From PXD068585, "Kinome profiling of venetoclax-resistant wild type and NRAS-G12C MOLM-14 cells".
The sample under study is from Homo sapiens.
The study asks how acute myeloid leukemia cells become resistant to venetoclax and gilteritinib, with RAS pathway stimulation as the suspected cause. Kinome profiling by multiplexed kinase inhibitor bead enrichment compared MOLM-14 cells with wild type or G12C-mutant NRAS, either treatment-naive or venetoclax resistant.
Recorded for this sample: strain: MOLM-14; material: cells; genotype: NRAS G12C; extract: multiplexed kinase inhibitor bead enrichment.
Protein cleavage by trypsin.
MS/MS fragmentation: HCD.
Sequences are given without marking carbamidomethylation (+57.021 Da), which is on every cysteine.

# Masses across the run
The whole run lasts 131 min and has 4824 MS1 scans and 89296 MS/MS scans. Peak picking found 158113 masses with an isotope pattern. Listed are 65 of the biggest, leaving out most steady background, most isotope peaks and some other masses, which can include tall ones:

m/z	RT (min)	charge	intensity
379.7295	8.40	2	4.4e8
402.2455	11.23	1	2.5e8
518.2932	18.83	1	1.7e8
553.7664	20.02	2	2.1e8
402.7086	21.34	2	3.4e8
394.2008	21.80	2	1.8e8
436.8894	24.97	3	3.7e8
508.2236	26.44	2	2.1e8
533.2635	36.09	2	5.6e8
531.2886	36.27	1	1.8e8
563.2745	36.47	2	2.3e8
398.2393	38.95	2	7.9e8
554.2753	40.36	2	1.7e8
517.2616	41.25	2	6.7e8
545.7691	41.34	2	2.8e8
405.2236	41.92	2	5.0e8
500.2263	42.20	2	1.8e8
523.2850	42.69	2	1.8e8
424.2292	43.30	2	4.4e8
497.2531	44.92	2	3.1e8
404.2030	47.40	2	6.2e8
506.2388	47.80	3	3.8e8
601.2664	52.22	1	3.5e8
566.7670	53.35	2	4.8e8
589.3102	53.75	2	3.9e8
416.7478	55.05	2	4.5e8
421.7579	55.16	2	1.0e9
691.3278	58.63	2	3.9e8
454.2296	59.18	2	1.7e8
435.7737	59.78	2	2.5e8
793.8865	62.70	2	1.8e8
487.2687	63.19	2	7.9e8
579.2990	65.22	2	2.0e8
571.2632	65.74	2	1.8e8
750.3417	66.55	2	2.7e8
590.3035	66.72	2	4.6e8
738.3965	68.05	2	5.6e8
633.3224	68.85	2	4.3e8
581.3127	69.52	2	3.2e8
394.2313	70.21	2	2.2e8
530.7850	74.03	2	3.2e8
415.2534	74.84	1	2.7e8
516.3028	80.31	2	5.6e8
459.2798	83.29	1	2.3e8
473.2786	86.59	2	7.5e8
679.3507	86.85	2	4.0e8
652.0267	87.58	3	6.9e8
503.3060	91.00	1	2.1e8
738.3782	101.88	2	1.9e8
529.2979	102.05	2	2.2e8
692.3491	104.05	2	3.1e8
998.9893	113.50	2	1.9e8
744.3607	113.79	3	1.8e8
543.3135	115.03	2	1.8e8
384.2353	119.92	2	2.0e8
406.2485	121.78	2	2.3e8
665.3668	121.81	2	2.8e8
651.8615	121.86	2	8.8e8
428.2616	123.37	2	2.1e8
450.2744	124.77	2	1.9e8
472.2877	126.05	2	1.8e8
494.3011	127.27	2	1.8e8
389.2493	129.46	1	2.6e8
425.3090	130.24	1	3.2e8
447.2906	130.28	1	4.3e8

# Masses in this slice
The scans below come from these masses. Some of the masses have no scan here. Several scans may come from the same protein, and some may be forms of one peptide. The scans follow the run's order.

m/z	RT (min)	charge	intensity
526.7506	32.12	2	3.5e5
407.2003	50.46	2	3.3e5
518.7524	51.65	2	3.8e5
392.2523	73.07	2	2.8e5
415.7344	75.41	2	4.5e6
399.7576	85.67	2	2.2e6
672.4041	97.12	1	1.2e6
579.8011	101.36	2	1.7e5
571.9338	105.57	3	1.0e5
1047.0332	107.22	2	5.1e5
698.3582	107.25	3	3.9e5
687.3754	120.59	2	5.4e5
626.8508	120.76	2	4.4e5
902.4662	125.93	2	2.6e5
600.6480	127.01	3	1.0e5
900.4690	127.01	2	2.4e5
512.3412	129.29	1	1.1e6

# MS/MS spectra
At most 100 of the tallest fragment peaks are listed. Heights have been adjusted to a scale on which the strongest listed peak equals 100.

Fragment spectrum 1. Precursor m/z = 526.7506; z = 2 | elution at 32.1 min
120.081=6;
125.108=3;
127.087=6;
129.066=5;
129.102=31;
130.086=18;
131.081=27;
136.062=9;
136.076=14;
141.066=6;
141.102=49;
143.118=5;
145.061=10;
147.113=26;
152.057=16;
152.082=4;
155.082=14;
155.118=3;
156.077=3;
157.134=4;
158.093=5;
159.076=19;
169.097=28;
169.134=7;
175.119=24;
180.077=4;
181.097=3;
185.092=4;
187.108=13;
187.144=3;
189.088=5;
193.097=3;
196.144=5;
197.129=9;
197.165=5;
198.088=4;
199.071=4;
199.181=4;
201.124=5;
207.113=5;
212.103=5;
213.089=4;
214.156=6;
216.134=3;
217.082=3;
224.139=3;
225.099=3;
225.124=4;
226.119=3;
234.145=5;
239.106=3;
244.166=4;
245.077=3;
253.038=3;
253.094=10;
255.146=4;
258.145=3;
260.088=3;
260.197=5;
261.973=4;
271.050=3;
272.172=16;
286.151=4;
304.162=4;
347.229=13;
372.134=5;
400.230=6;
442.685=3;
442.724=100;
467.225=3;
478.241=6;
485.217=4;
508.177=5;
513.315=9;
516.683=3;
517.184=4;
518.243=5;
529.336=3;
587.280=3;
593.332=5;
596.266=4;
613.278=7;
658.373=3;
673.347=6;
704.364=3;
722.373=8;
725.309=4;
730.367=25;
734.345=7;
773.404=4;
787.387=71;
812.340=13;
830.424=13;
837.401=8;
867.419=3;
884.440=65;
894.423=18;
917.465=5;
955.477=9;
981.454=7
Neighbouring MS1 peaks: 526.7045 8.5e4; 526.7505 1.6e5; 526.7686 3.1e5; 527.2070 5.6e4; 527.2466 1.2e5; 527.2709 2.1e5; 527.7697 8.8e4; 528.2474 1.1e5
Peak identities: 147.113 y1 +K | 260.197 y2 +L | 347.229 y3 +S | 593.332 y5 +M[Oxidation]V | 722.373 y6 +E | 837.401 y7 +D | 894.423 y8 +G | 981.454 y9 +S | 159.076 b2 +AS | 129.102 y1-H2O | 130.086 y1-NH3 | 529.336 y5-CH4SO | 658.373 y6-CH4SO | 704.364 y6-H2O | 773.404 y7-CH4SO | 830.424 y8-CH4SO | 141.066 b2-H2O | 198.088 b3-H2O | 131.081 a2
Leading candidate: ASGDEM[Oxidation]VSLK [0.99]

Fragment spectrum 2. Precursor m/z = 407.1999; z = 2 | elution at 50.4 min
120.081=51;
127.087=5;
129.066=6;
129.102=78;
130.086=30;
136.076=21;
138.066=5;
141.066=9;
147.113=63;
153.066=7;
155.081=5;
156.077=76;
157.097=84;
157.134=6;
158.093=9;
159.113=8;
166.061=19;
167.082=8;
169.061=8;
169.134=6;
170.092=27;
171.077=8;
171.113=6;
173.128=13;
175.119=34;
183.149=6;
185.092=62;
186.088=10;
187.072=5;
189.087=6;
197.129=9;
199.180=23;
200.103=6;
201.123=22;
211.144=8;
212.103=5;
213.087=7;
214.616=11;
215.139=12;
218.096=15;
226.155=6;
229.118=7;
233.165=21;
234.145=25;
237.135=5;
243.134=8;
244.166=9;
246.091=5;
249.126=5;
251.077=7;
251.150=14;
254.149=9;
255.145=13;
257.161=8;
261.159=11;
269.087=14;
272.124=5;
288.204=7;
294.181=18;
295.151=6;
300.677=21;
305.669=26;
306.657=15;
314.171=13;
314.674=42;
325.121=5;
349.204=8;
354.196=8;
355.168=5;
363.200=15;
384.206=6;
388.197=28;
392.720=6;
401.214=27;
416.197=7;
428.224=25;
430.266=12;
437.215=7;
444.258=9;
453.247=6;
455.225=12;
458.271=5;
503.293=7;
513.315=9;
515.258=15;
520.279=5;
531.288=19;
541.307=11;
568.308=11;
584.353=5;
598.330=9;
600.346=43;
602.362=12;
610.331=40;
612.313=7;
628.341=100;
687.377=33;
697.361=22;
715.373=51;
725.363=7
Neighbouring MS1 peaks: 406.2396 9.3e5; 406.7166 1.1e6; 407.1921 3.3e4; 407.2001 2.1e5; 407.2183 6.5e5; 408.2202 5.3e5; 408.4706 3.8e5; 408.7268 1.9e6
Peak identities: no ion series assigned
Leading candidate: no reliable match

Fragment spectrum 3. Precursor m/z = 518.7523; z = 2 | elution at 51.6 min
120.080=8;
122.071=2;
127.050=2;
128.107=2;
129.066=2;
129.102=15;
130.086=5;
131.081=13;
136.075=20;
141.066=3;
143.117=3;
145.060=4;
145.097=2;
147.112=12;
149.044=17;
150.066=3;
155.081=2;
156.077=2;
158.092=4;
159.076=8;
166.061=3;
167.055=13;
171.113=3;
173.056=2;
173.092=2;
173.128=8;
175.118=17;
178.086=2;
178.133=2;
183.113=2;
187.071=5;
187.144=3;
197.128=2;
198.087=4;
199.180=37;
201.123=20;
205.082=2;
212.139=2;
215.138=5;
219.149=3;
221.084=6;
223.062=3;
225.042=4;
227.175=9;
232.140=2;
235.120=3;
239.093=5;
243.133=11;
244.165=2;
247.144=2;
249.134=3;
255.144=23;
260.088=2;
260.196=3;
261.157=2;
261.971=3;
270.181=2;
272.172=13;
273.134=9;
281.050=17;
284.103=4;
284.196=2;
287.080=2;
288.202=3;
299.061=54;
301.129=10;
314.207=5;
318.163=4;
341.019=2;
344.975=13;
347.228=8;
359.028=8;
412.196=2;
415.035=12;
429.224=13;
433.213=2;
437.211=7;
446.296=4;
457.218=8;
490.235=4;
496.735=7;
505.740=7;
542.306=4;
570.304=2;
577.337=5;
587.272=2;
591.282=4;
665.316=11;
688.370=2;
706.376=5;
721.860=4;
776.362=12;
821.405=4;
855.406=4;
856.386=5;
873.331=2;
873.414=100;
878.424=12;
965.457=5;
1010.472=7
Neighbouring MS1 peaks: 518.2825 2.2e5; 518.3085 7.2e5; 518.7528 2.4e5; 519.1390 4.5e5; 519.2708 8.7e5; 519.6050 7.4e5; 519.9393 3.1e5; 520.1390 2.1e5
Compared with scan 1, the neutral mass is about 16.00 Da lighter. The peaks in common include that scan's b2, y1, y2 and y3. Moved by the same mass: that scan's y5 to 577.337, y6 to 706.376, y7 to 821.405, y8 to 878.424, y9 to 965.457.
Peak identities: 147.112 y1 +K | 260.196 y2 +L | 347.228 y3 +S | 446.296 y4 +V | 577.337 y5 +M | 706.376 y6 +E | 821.405 y7 +D | 878.424 y8 +G | 965.457 y9 +S | 159.076 b2 +AS | 129.102 y1-H2O | 130.086 y1-NH3 | 688.370 y6-H2O | 141.066 b2-H2O | 198.087 b3-H2O | 131.081 a2
Leading candidate: ASGDEMVSLK [0.90]

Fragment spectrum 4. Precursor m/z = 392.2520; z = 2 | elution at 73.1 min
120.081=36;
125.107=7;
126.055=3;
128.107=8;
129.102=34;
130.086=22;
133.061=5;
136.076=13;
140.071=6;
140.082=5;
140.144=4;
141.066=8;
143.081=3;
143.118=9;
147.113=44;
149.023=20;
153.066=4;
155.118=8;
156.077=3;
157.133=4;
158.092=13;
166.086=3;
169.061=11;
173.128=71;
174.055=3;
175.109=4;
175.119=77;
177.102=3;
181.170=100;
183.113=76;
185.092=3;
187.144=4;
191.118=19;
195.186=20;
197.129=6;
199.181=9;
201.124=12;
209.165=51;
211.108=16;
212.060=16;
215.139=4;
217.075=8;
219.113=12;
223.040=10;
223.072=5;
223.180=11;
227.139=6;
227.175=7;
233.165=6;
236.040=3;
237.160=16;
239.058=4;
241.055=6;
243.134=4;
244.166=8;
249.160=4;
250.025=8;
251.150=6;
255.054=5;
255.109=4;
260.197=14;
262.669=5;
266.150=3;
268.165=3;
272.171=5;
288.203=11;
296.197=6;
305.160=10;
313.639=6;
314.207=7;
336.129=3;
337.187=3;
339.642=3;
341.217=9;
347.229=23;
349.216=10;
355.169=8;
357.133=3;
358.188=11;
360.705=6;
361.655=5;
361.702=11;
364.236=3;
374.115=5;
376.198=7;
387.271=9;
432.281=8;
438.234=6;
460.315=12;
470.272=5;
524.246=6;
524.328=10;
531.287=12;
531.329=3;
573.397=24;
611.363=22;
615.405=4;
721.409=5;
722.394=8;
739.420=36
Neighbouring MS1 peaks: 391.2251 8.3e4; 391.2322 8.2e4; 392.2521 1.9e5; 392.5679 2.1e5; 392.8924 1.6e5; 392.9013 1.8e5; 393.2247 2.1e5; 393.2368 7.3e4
Peak identities: 147.113 y1 +K | 260.197 y2 +L | 347.229 y3 +S | 460.315 y4 +L | 573.397 y5 +L | 211.108 b2 +[Gln->pyro-Glu]-QV | 129.102 y1-H2O | 130.086 y1-NH3 | 183.113 a2 | 296.197 a3
Leading candidate: [Gln->pyro-Glu]-QVLLSLK [0.99]

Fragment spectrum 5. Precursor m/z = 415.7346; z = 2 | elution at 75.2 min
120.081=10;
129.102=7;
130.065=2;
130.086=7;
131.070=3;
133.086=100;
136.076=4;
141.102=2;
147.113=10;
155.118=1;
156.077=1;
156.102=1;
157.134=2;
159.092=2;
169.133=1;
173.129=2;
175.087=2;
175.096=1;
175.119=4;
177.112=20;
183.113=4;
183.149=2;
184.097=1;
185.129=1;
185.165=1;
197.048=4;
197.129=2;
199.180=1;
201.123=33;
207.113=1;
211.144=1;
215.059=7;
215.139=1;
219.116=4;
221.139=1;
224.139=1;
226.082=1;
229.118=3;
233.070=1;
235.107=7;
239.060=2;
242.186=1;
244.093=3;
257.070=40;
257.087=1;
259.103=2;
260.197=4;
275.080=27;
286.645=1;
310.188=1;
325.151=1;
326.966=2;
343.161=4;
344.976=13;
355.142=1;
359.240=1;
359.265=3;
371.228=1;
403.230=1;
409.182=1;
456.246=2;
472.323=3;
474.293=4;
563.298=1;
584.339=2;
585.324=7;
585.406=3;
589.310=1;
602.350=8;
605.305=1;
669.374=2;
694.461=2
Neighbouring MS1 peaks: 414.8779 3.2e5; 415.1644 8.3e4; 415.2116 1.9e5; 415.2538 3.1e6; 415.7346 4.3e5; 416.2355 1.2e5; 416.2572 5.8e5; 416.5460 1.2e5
Peak identities: 147.113 y1 +K | 260.197 y2 +L | 359.265 y3 +V | 474.293 y4 +D | 602.350 y5 +Q | 229.118 b2 +DL | 129.102 y1-H2O | 130.086 y1-NH3 | 242.186 y2-H2O | 584.339 y5-H2O | 585.324 y5-NH3 | 201.123 a2
Leading candidate: DLQDVLK [0.98]

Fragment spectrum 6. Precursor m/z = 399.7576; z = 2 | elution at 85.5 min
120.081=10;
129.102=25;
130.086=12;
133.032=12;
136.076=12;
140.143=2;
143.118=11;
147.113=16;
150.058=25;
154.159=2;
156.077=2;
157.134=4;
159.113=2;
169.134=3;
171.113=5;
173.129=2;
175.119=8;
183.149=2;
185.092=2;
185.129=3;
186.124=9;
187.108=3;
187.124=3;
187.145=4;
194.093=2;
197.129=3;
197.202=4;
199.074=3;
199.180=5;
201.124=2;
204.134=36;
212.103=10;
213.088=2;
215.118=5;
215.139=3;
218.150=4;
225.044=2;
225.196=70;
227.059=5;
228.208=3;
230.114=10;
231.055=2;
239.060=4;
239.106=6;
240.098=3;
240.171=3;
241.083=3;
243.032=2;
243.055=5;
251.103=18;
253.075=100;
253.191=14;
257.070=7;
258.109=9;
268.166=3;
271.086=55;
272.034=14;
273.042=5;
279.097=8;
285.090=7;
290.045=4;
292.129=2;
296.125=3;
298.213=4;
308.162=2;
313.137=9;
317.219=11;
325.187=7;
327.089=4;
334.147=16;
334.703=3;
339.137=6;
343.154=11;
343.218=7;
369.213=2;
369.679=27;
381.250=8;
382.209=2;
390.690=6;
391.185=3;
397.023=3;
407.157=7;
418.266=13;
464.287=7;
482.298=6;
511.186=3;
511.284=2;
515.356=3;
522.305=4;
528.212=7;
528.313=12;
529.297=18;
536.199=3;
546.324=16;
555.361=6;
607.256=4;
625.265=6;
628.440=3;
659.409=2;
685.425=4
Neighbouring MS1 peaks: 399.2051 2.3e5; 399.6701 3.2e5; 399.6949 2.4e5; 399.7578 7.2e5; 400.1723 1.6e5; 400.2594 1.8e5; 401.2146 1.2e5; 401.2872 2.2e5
Peak identities: 147.113 y1 +K | 218.150 y2 +A | 317.219 y3 +V | 418.266 y4 +T | 171.113 b2 +AV | 268.166 b3 +P | 381.250 b4 +L | 482.298 b5 +T | 129.102 y1-H2O | 130.086 y1-NH3 | 201.124 y2-NH3 | 464.287 b5-H2O | 143.118 a2 | 240.171 a3
Leading candidate: AVPLTVAK [0.90]

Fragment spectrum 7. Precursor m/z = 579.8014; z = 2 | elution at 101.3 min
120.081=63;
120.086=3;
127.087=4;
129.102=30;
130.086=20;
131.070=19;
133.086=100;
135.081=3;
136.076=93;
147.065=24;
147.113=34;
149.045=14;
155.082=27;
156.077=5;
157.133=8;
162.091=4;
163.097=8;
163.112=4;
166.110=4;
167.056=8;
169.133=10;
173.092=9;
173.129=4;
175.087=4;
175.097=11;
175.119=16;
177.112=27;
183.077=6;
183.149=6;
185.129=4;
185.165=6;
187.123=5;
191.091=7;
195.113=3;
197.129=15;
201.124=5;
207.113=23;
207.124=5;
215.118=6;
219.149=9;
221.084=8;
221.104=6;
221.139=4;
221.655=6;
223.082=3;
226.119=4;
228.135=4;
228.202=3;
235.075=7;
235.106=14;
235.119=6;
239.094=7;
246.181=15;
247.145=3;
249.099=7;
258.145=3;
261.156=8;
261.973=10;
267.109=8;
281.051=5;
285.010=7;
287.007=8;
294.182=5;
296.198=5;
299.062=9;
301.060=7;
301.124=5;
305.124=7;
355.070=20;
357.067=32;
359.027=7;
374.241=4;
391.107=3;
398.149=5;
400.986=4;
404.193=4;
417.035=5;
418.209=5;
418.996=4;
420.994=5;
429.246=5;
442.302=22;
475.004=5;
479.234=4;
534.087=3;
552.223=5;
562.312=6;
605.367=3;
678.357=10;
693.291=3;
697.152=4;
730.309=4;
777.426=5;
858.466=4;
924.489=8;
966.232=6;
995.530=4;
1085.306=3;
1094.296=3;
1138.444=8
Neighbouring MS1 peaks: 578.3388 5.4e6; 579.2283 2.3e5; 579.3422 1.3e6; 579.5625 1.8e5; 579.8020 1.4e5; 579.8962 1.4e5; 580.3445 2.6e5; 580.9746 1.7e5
Peak identities: 147.113 y1 +K | 261.156 y2 +N | 374.241 y3 +I | 678.357 y5 +NW[Trp->Kynurenin] | 777.426 y6 +V | 924.489 y7 +F | 995.530 y8 +A | 235.106 b2 +YA | 129.102 y1-H2O | 130.086 y1-NH3 | 207.113 a2 | 404.193 VNW[Trp->Kynurenin] internal | 418.209 NW[Trp->Kynurenin]I internal | 120.081 imm. F | 136.076 imm. Y
Leading candidate: YAFVNW[Trp->Kynurenin]INK [0.75]

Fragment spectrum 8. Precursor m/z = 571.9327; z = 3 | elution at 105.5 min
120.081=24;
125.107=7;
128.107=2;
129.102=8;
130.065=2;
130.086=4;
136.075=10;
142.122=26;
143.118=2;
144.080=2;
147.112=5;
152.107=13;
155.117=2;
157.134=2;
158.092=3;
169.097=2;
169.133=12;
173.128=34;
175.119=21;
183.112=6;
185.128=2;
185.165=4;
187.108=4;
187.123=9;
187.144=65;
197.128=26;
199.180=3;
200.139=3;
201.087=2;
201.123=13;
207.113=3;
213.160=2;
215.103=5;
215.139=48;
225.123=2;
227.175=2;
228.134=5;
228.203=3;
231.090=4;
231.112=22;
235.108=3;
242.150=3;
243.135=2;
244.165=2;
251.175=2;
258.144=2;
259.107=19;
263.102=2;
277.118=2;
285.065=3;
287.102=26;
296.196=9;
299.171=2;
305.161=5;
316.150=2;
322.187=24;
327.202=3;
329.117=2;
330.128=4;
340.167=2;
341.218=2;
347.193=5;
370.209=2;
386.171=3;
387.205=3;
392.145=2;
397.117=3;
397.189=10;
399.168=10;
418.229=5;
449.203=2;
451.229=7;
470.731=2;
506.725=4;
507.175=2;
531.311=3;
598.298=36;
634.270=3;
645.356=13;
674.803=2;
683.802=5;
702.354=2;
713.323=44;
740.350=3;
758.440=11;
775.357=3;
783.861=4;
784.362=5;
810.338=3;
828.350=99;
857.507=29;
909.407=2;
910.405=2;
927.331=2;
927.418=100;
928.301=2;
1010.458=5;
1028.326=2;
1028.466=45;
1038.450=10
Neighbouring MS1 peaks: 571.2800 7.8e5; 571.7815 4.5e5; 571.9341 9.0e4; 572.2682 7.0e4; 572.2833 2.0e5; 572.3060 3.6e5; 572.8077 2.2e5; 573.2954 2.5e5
Peak identities: no ion series assigned
Leading candidate: no peptide assigned

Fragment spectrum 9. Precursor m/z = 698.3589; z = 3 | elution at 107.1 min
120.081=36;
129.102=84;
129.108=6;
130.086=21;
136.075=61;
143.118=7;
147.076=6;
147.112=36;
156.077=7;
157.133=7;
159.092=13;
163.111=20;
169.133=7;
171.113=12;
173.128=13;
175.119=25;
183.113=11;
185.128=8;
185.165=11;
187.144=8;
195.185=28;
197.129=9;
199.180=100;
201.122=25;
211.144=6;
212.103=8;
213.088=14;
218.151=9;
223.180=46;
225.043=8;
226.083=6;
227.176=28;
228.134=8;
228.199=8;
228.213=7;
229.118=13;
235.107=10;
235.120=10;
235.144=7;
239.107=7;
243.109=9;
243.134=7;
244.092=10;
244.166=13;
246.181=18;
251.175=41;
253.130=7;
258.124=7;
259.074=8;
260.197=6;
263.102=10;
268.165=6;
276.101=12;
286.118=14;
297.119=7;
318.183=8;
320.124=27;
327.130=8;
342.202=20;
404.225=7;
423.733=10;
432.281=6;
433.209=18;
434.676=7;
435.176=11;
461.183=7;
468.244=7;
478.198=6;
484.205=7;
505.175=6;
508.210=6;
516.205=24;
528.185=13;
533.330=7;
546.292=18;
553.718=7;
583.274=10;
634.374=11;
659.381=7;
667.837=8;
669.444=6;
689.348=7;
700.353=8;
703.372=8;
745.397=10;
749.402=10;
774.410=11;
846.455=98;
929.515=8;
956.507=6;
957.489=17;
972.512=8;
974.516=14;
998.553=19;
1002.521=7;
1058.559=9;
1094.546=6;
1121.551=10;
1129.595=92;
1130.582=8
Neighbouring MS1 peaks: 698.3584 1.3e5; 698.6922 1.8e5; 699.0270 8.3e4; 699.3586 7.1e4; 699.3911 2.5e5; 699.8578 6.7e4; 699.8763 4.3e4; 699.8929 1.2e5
Peak identities: 147.112 y1 +K | 246.181 y2 +V | 173.128 y3²⁺ +V | 432.281 y4 +S | 533.330 y5 +T | 634.374 y6 +T | 749.402 y7 +D | 846.455 y8 +P | 423.733 y8²⁺ | 974.516 y9 +Q | 1121.551 y10 +M[Oxidation] | 227.176 b2 +LI | 342.202 b3 +D | 546.292 b5 +FG | 659.381 b6 +I | 972.512 b9 +ANQ | 129.102 y1-H2O | 130.086 y1-NH3 | 956.507 y9-H2O | 957.489 y9-NH3 | 199.180 a2 | 318.183 FGI internal | 320.124 DFG internal | 433.209 IDFG internal | 461.183 ANQM[Oxidation] internal | 120.081 imm. F
Leading candidate: LIDFGIANQM[Oxidation]QPDTTSVVK [0.99]

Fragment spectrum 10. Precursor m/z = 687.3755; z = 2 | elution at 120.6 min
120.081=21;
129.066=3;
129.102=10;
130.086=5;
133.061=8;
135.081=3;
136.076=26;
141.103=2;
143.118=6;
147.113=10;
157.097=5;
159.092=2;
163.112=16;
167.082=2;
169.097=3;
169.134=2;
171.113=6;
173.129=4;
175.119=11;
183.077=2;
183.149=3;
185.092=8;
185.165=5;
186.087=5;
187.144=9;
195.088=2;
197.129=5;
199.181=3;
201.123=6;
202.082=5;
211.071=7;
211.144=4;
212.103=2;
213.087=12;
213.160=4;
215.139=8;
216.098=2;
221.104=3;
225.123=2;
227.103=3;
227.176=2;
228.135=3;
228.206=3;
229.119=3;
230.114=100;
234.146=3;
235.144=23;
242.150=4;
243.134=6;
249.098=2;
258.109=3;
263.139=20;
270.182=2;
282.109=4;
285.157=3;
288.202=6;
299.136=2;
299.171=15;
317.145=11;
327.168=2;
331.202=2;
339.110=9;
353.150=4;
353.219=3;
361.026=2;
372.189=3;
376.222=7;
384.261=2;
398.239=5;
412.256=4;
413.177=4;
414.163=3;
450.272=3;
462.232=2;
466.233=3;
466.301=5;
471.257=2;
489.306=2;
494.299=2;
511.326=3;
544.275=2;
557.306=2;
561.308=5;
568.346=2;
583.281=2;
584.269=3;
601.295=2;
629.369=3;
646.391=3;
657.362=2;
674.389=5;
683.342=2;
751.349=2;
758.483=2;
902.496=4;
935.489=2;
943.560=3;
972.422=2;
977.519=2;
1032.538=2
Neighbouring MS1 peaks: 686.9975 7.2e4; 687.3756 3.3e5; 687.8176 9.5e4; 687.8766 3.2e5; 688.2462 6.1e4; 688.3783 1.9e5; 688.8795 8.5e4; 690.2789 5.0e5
Peak identities: 133.061 y1 +N | 230.114 y2 +P | 317.145 y3 +S | 544.275 y5 +LN | 601.295 y6 +G | 263.139 b2 +YV | 376.222 b3 +L | 561.308 b5 +GQ | 674.389 b6 +L | 943.560 b9 +VGL | 212.103 y2-H2O | 213.087 y2-NH3 | 299.136 y3-H2O | 413.177 y4-H2O | 414.163 y4-NH3 | 583.281 y6-H2O | 584.269 y6-NH3 | 683.342 y7-NH3 | 657.362 b6-NH3 | 235.144 a2 | 646.391 a6 | 129.102 VG-CO internal | 143.118 LG-CO internal | 157.097 VG internal | 167.082 SP-H2O internal | 171.113 LG internal | 185.092 SP internal | 185.165 VL-CO internal | 186.087 GQ internal | 202.082 NS internal | 213.160 VL internal | 228.135 LN internal | 242.150 QL internal | 270.182 VLG internal | 285.157 GLN internal | 299.171 LGQ internal | 372.189 GLNS internal | 398.239 VLGQ internal | 412.256 LGQL internal | 136.076 imm. Y
Leading candidate: YVLGQLVGLNSPN [0.99]

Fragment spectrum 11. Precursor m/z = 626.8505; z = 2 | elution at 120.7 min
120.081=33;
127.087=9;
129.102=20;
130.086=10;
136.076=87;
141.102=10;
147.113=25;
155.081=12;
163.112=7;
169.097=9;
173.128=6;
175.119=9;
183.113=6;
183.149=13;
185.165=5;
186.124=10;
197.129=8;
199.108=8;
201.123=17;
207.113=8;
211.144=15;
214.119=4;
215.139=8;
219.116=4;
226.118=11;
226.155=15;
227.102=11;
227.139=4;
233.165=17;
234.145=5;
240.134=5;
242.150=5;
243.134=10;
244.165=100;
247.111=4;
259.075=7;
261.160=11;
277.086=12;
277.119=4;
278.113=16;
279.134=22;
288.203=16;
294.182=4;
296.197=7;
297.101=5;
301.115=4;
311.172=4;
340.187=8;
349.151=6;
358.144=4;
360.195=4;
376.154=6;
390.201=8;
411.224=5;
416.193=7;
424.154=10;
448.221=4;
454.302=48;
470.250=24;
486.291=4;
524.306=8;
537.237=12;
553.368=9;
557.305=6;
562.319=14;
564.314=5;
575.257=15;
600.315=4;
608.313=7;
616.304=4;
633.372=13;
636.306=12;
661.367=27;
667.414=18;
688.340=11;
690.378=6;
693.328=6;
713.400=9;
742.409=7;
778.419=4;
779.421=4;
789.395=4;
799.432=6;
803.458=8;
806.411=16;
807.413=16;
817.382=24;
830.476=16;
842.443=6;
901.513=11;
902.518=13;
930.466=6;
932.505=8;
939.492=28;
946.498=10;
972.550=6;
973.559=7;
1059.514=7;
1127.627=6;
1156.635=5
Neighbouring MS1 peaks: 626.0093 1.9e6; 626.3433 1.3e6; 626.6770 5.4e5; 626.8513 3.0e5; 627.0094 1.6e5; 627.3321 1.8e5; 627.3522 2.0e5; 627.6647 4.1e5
Peak identities: 279.134 y2 +PY | 416.193 y3 +H | 600.315 y5 +LA | 713.400 y6 +L | 842.443 y7 +E | 939.492 y8 +P | 470.250 y8²⁺ | 201.123 b2 +IS | 183.113 b2-H2O | 296.197 b3-H2O | 173.128 a2 | 136.076 imm. Y
Leading candidate: ISIPELLAHPY [0.95]

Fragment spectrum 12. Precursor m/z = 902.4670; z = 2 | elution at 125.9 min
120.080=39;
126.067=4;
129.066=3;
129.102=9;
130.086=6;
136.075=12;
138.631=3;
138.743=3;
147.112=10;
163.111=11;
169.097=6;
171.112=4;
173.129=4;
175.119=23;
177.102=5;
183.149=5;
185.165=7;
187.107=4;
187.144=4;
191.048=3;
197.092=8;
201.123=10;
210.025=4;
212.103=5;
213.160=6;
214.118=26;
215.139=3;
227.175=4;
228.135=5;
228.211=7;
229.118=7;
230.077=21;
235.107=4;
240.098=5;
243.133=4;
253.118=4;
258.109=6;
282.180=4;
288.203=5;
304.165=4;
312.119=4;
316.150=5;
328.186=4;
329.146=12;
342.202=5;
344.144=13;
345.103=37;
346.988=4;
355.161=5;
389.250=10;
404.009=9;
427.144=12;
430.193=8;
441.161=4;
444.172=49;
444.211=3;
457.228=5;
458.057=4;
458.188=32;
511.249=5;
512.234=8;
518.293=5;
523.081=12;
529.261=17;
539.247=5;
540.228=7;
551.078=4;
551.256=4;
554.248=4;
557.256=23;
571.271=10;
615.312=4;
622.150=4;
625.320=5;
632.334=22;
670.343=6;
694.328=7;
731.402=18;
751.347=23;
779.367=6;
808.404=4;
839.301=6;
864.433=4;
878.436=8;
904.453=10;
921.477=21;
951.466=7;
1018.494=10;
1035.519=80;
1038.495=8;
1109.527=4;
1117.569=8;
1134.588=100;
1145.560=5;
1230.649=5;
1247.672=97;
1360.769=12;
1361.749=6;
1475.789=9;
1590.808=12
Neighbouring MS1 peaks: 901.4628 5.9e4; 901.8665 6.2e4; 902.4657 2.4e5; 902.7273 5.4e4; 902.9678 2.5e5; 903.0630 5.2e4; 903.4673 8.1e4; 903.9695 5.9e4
Peak identities: 175.119 y1 +R | 288.203 y2 +L | 389.250 y3 +T | 518.293 y4 +E | 632.334 y5 +N | 731.402 y6 +V | 921.477 y7 +W[Trp->Kynurenin] | 1035.519 y8 +N | 1134.588 y9 +V | 1247.672 y10 +I | 1475.789 y12 +DI | 1590.808 y13 +D | 214.118 b2 +VN | 329.146 b3 +D | 444.172 b4 +D | 557.256 b5 +I | 670.343 b6 +I | 615.312 y5-NH3 | 904.453 y7-NH3 | 1018.494 y8-NH3 | 1117.569 y9-NH3 | 1230.649 y10-NH3 | 197.092 b2-NH3 | 312.119 b3-NH3 | 427.144 b4-NH3 | 539.247 b5-H2O | 540.228 b5-NH3 | 529.261 a5 | 185.165 IV-CO internal | 187.144 TL-CO internal | 201.123 DI-CO internal | 213.160 IV internal | 215.139 TL internal | 227.175 II internal | 229.118 DI internal | 230.077 ND internal | 342.202 DII internal | 344.144 DDI internal | 345.103 NDD internal | 444.211 VNET internal | 457.228 DDII internal | 458.188 NDDI internal
Leading candidate: VNDDIIVNW[Trp->Kynurenin]VNETLR [0.90]

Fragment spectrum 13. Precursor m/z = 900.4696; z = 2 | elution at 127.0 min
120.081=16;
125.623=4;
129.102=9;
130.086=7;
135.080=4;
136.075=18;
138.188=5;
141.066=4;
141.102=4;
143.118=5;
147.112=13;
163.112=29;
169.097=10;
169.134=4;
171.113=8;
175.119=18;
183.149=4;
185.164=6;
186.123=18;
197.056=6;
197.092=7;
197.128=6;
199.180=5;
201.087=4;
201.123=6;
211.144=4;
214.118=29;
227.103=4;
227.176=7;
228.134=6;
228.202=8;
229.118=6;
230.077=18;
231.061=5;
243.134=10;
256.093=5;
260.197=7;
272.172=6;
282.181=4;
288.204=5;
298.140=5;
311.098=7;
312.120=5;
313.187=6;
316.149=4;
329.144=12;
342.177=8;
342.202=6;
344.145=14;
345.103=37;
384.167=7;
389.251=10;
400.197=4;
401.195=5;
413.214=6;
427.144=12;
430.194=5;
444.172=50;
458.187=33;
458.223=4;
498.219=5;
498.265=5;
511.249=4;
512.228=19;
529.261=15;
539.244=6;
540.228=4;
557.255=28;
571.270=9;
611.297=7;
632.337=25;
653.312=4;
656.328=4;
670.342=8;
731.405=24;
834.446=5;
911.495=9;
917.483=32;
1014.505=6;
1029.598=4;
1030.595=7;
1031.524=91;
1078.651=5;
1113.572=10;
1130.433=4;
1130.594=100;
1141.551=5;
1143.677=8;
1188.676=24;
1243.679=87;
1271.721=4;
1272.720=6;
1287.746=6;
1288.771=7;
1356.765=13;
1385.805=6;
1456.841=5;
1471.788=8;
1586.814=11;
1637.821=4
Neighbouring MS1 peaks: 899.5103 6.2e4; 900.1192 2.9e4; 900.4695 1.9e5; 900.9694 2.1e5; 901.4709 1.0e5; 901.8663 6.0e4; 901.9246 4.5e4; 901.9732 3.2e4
Relative to scan 12, the neutral mass is about 3.99 Da lighter. Shared peaks include scan 12's b4, b5, b6, y1, y2, y3, y5 and y6. Shifted by that mass: scan 12's y7 to 917.483, y8 to 1031.524, y9 to 1130.594, y10 to 1243.679, y12 to 1471.788.
Peak identities: 175.119 y1 +R | 288.204 y2 +L | 389.251 y3 +T | 632.337 y5 +NE | 731.405 y6 +V | 917.483 y7 +W | 1031.524 y8 +N | 1130.594 y9 +V | 1243.679 y10 +I | 1356.765 y11 +I | 1471.788 y12 +D | 1586.814 y13 +D | 214.118 b2 +VN | 329.144 b3 +D | 444.172 b4 +D | 557.255 b5 +I | 670.342 b6 +I | 1014.505 y8-NH3 | 1113.572 y9-NH3 | 197.092 b2-NH3 | 312.120 b3-NH3 | 427.144 b4-NH3 | 539.244 b5-H2O | 540.228 b5-NH3 | 653.312 b6-NH3 | 186.123 a2 | 529.261 a5 | 199.180 II-CO internal | 201.123 DI-CO internal | 227.176 II internal | 229.118 DI internal | 230.077 ND internal | 231.061 DD internal | 342.202 DII internal | 344.145 DDI internal | 345.103 NDD internal | 400.197 VNW internal | 458.187 NDDI internal | 458.223 NETL internal
Leading candidate: VNDDIIVNWVNETLR [0.98]
Likely also present: NVQALEIELQSQLALK, 2+, precursor 899.01. Ions: 147.112 y1 | 260.197 y2 | 342.177 b3 | 413.214 b4 | 1029.598 y9 | 1271.721 y11

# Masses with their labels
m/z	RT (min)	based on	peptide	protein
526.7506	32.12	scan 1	ASGDEM[Oxidation]VSLK	HSP90AA1
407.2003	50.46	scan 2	no label	-
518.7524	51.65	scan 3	ASGDEMVSLK	HSP90AA1
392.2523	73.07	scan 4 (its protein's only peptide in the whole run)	[Gln->pyro-Glu]-QVLLSLK	CSPG4 (rests on one peptide)
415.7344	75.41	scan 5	DLQDVLK	TTK (or a close relative)
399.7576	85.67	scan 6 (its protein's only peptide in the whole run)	AVPLTVAK	TOE1 (rests on one peptide)
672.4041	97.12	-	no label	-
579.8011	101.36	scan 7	YAFVNW[Trp->Kynurenin]INK (uncertain)	LCP1 (or a close relative), if the peptide is right
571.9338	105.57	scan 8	no label	-
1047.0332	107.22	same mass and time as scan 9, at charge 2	LIDFGIANQM[Oxidation]QPDTTSVVK	TTK
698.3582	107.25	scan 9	LIDFGIANQM[Oxidation]QPDTTSVVK	TTK
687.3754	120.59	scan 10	YVLGQLVGLNSPN	TTK
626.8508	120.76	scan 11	ISIPELLAHPY	TTK
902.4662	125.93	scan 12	VNDDIIVNW[Trp->Kynurenin]VNETLR	LCP1
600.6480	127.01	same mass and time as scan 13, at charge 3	VNDDIIVNWVNETLR	LCP1
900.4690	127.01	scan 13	VNDDIIVNWVNETLR	LCP1
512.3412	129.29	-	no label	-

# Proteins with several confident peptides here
- Scans 5, 9, 10 and 11: 4 peptides of Dual specificity protein kinase TTK (TTK, P33981). These scans cover residues 662-680, 763-769, 780-790 and 811-823 of its 857 residues. 1 of the peptides could also come from a close relative.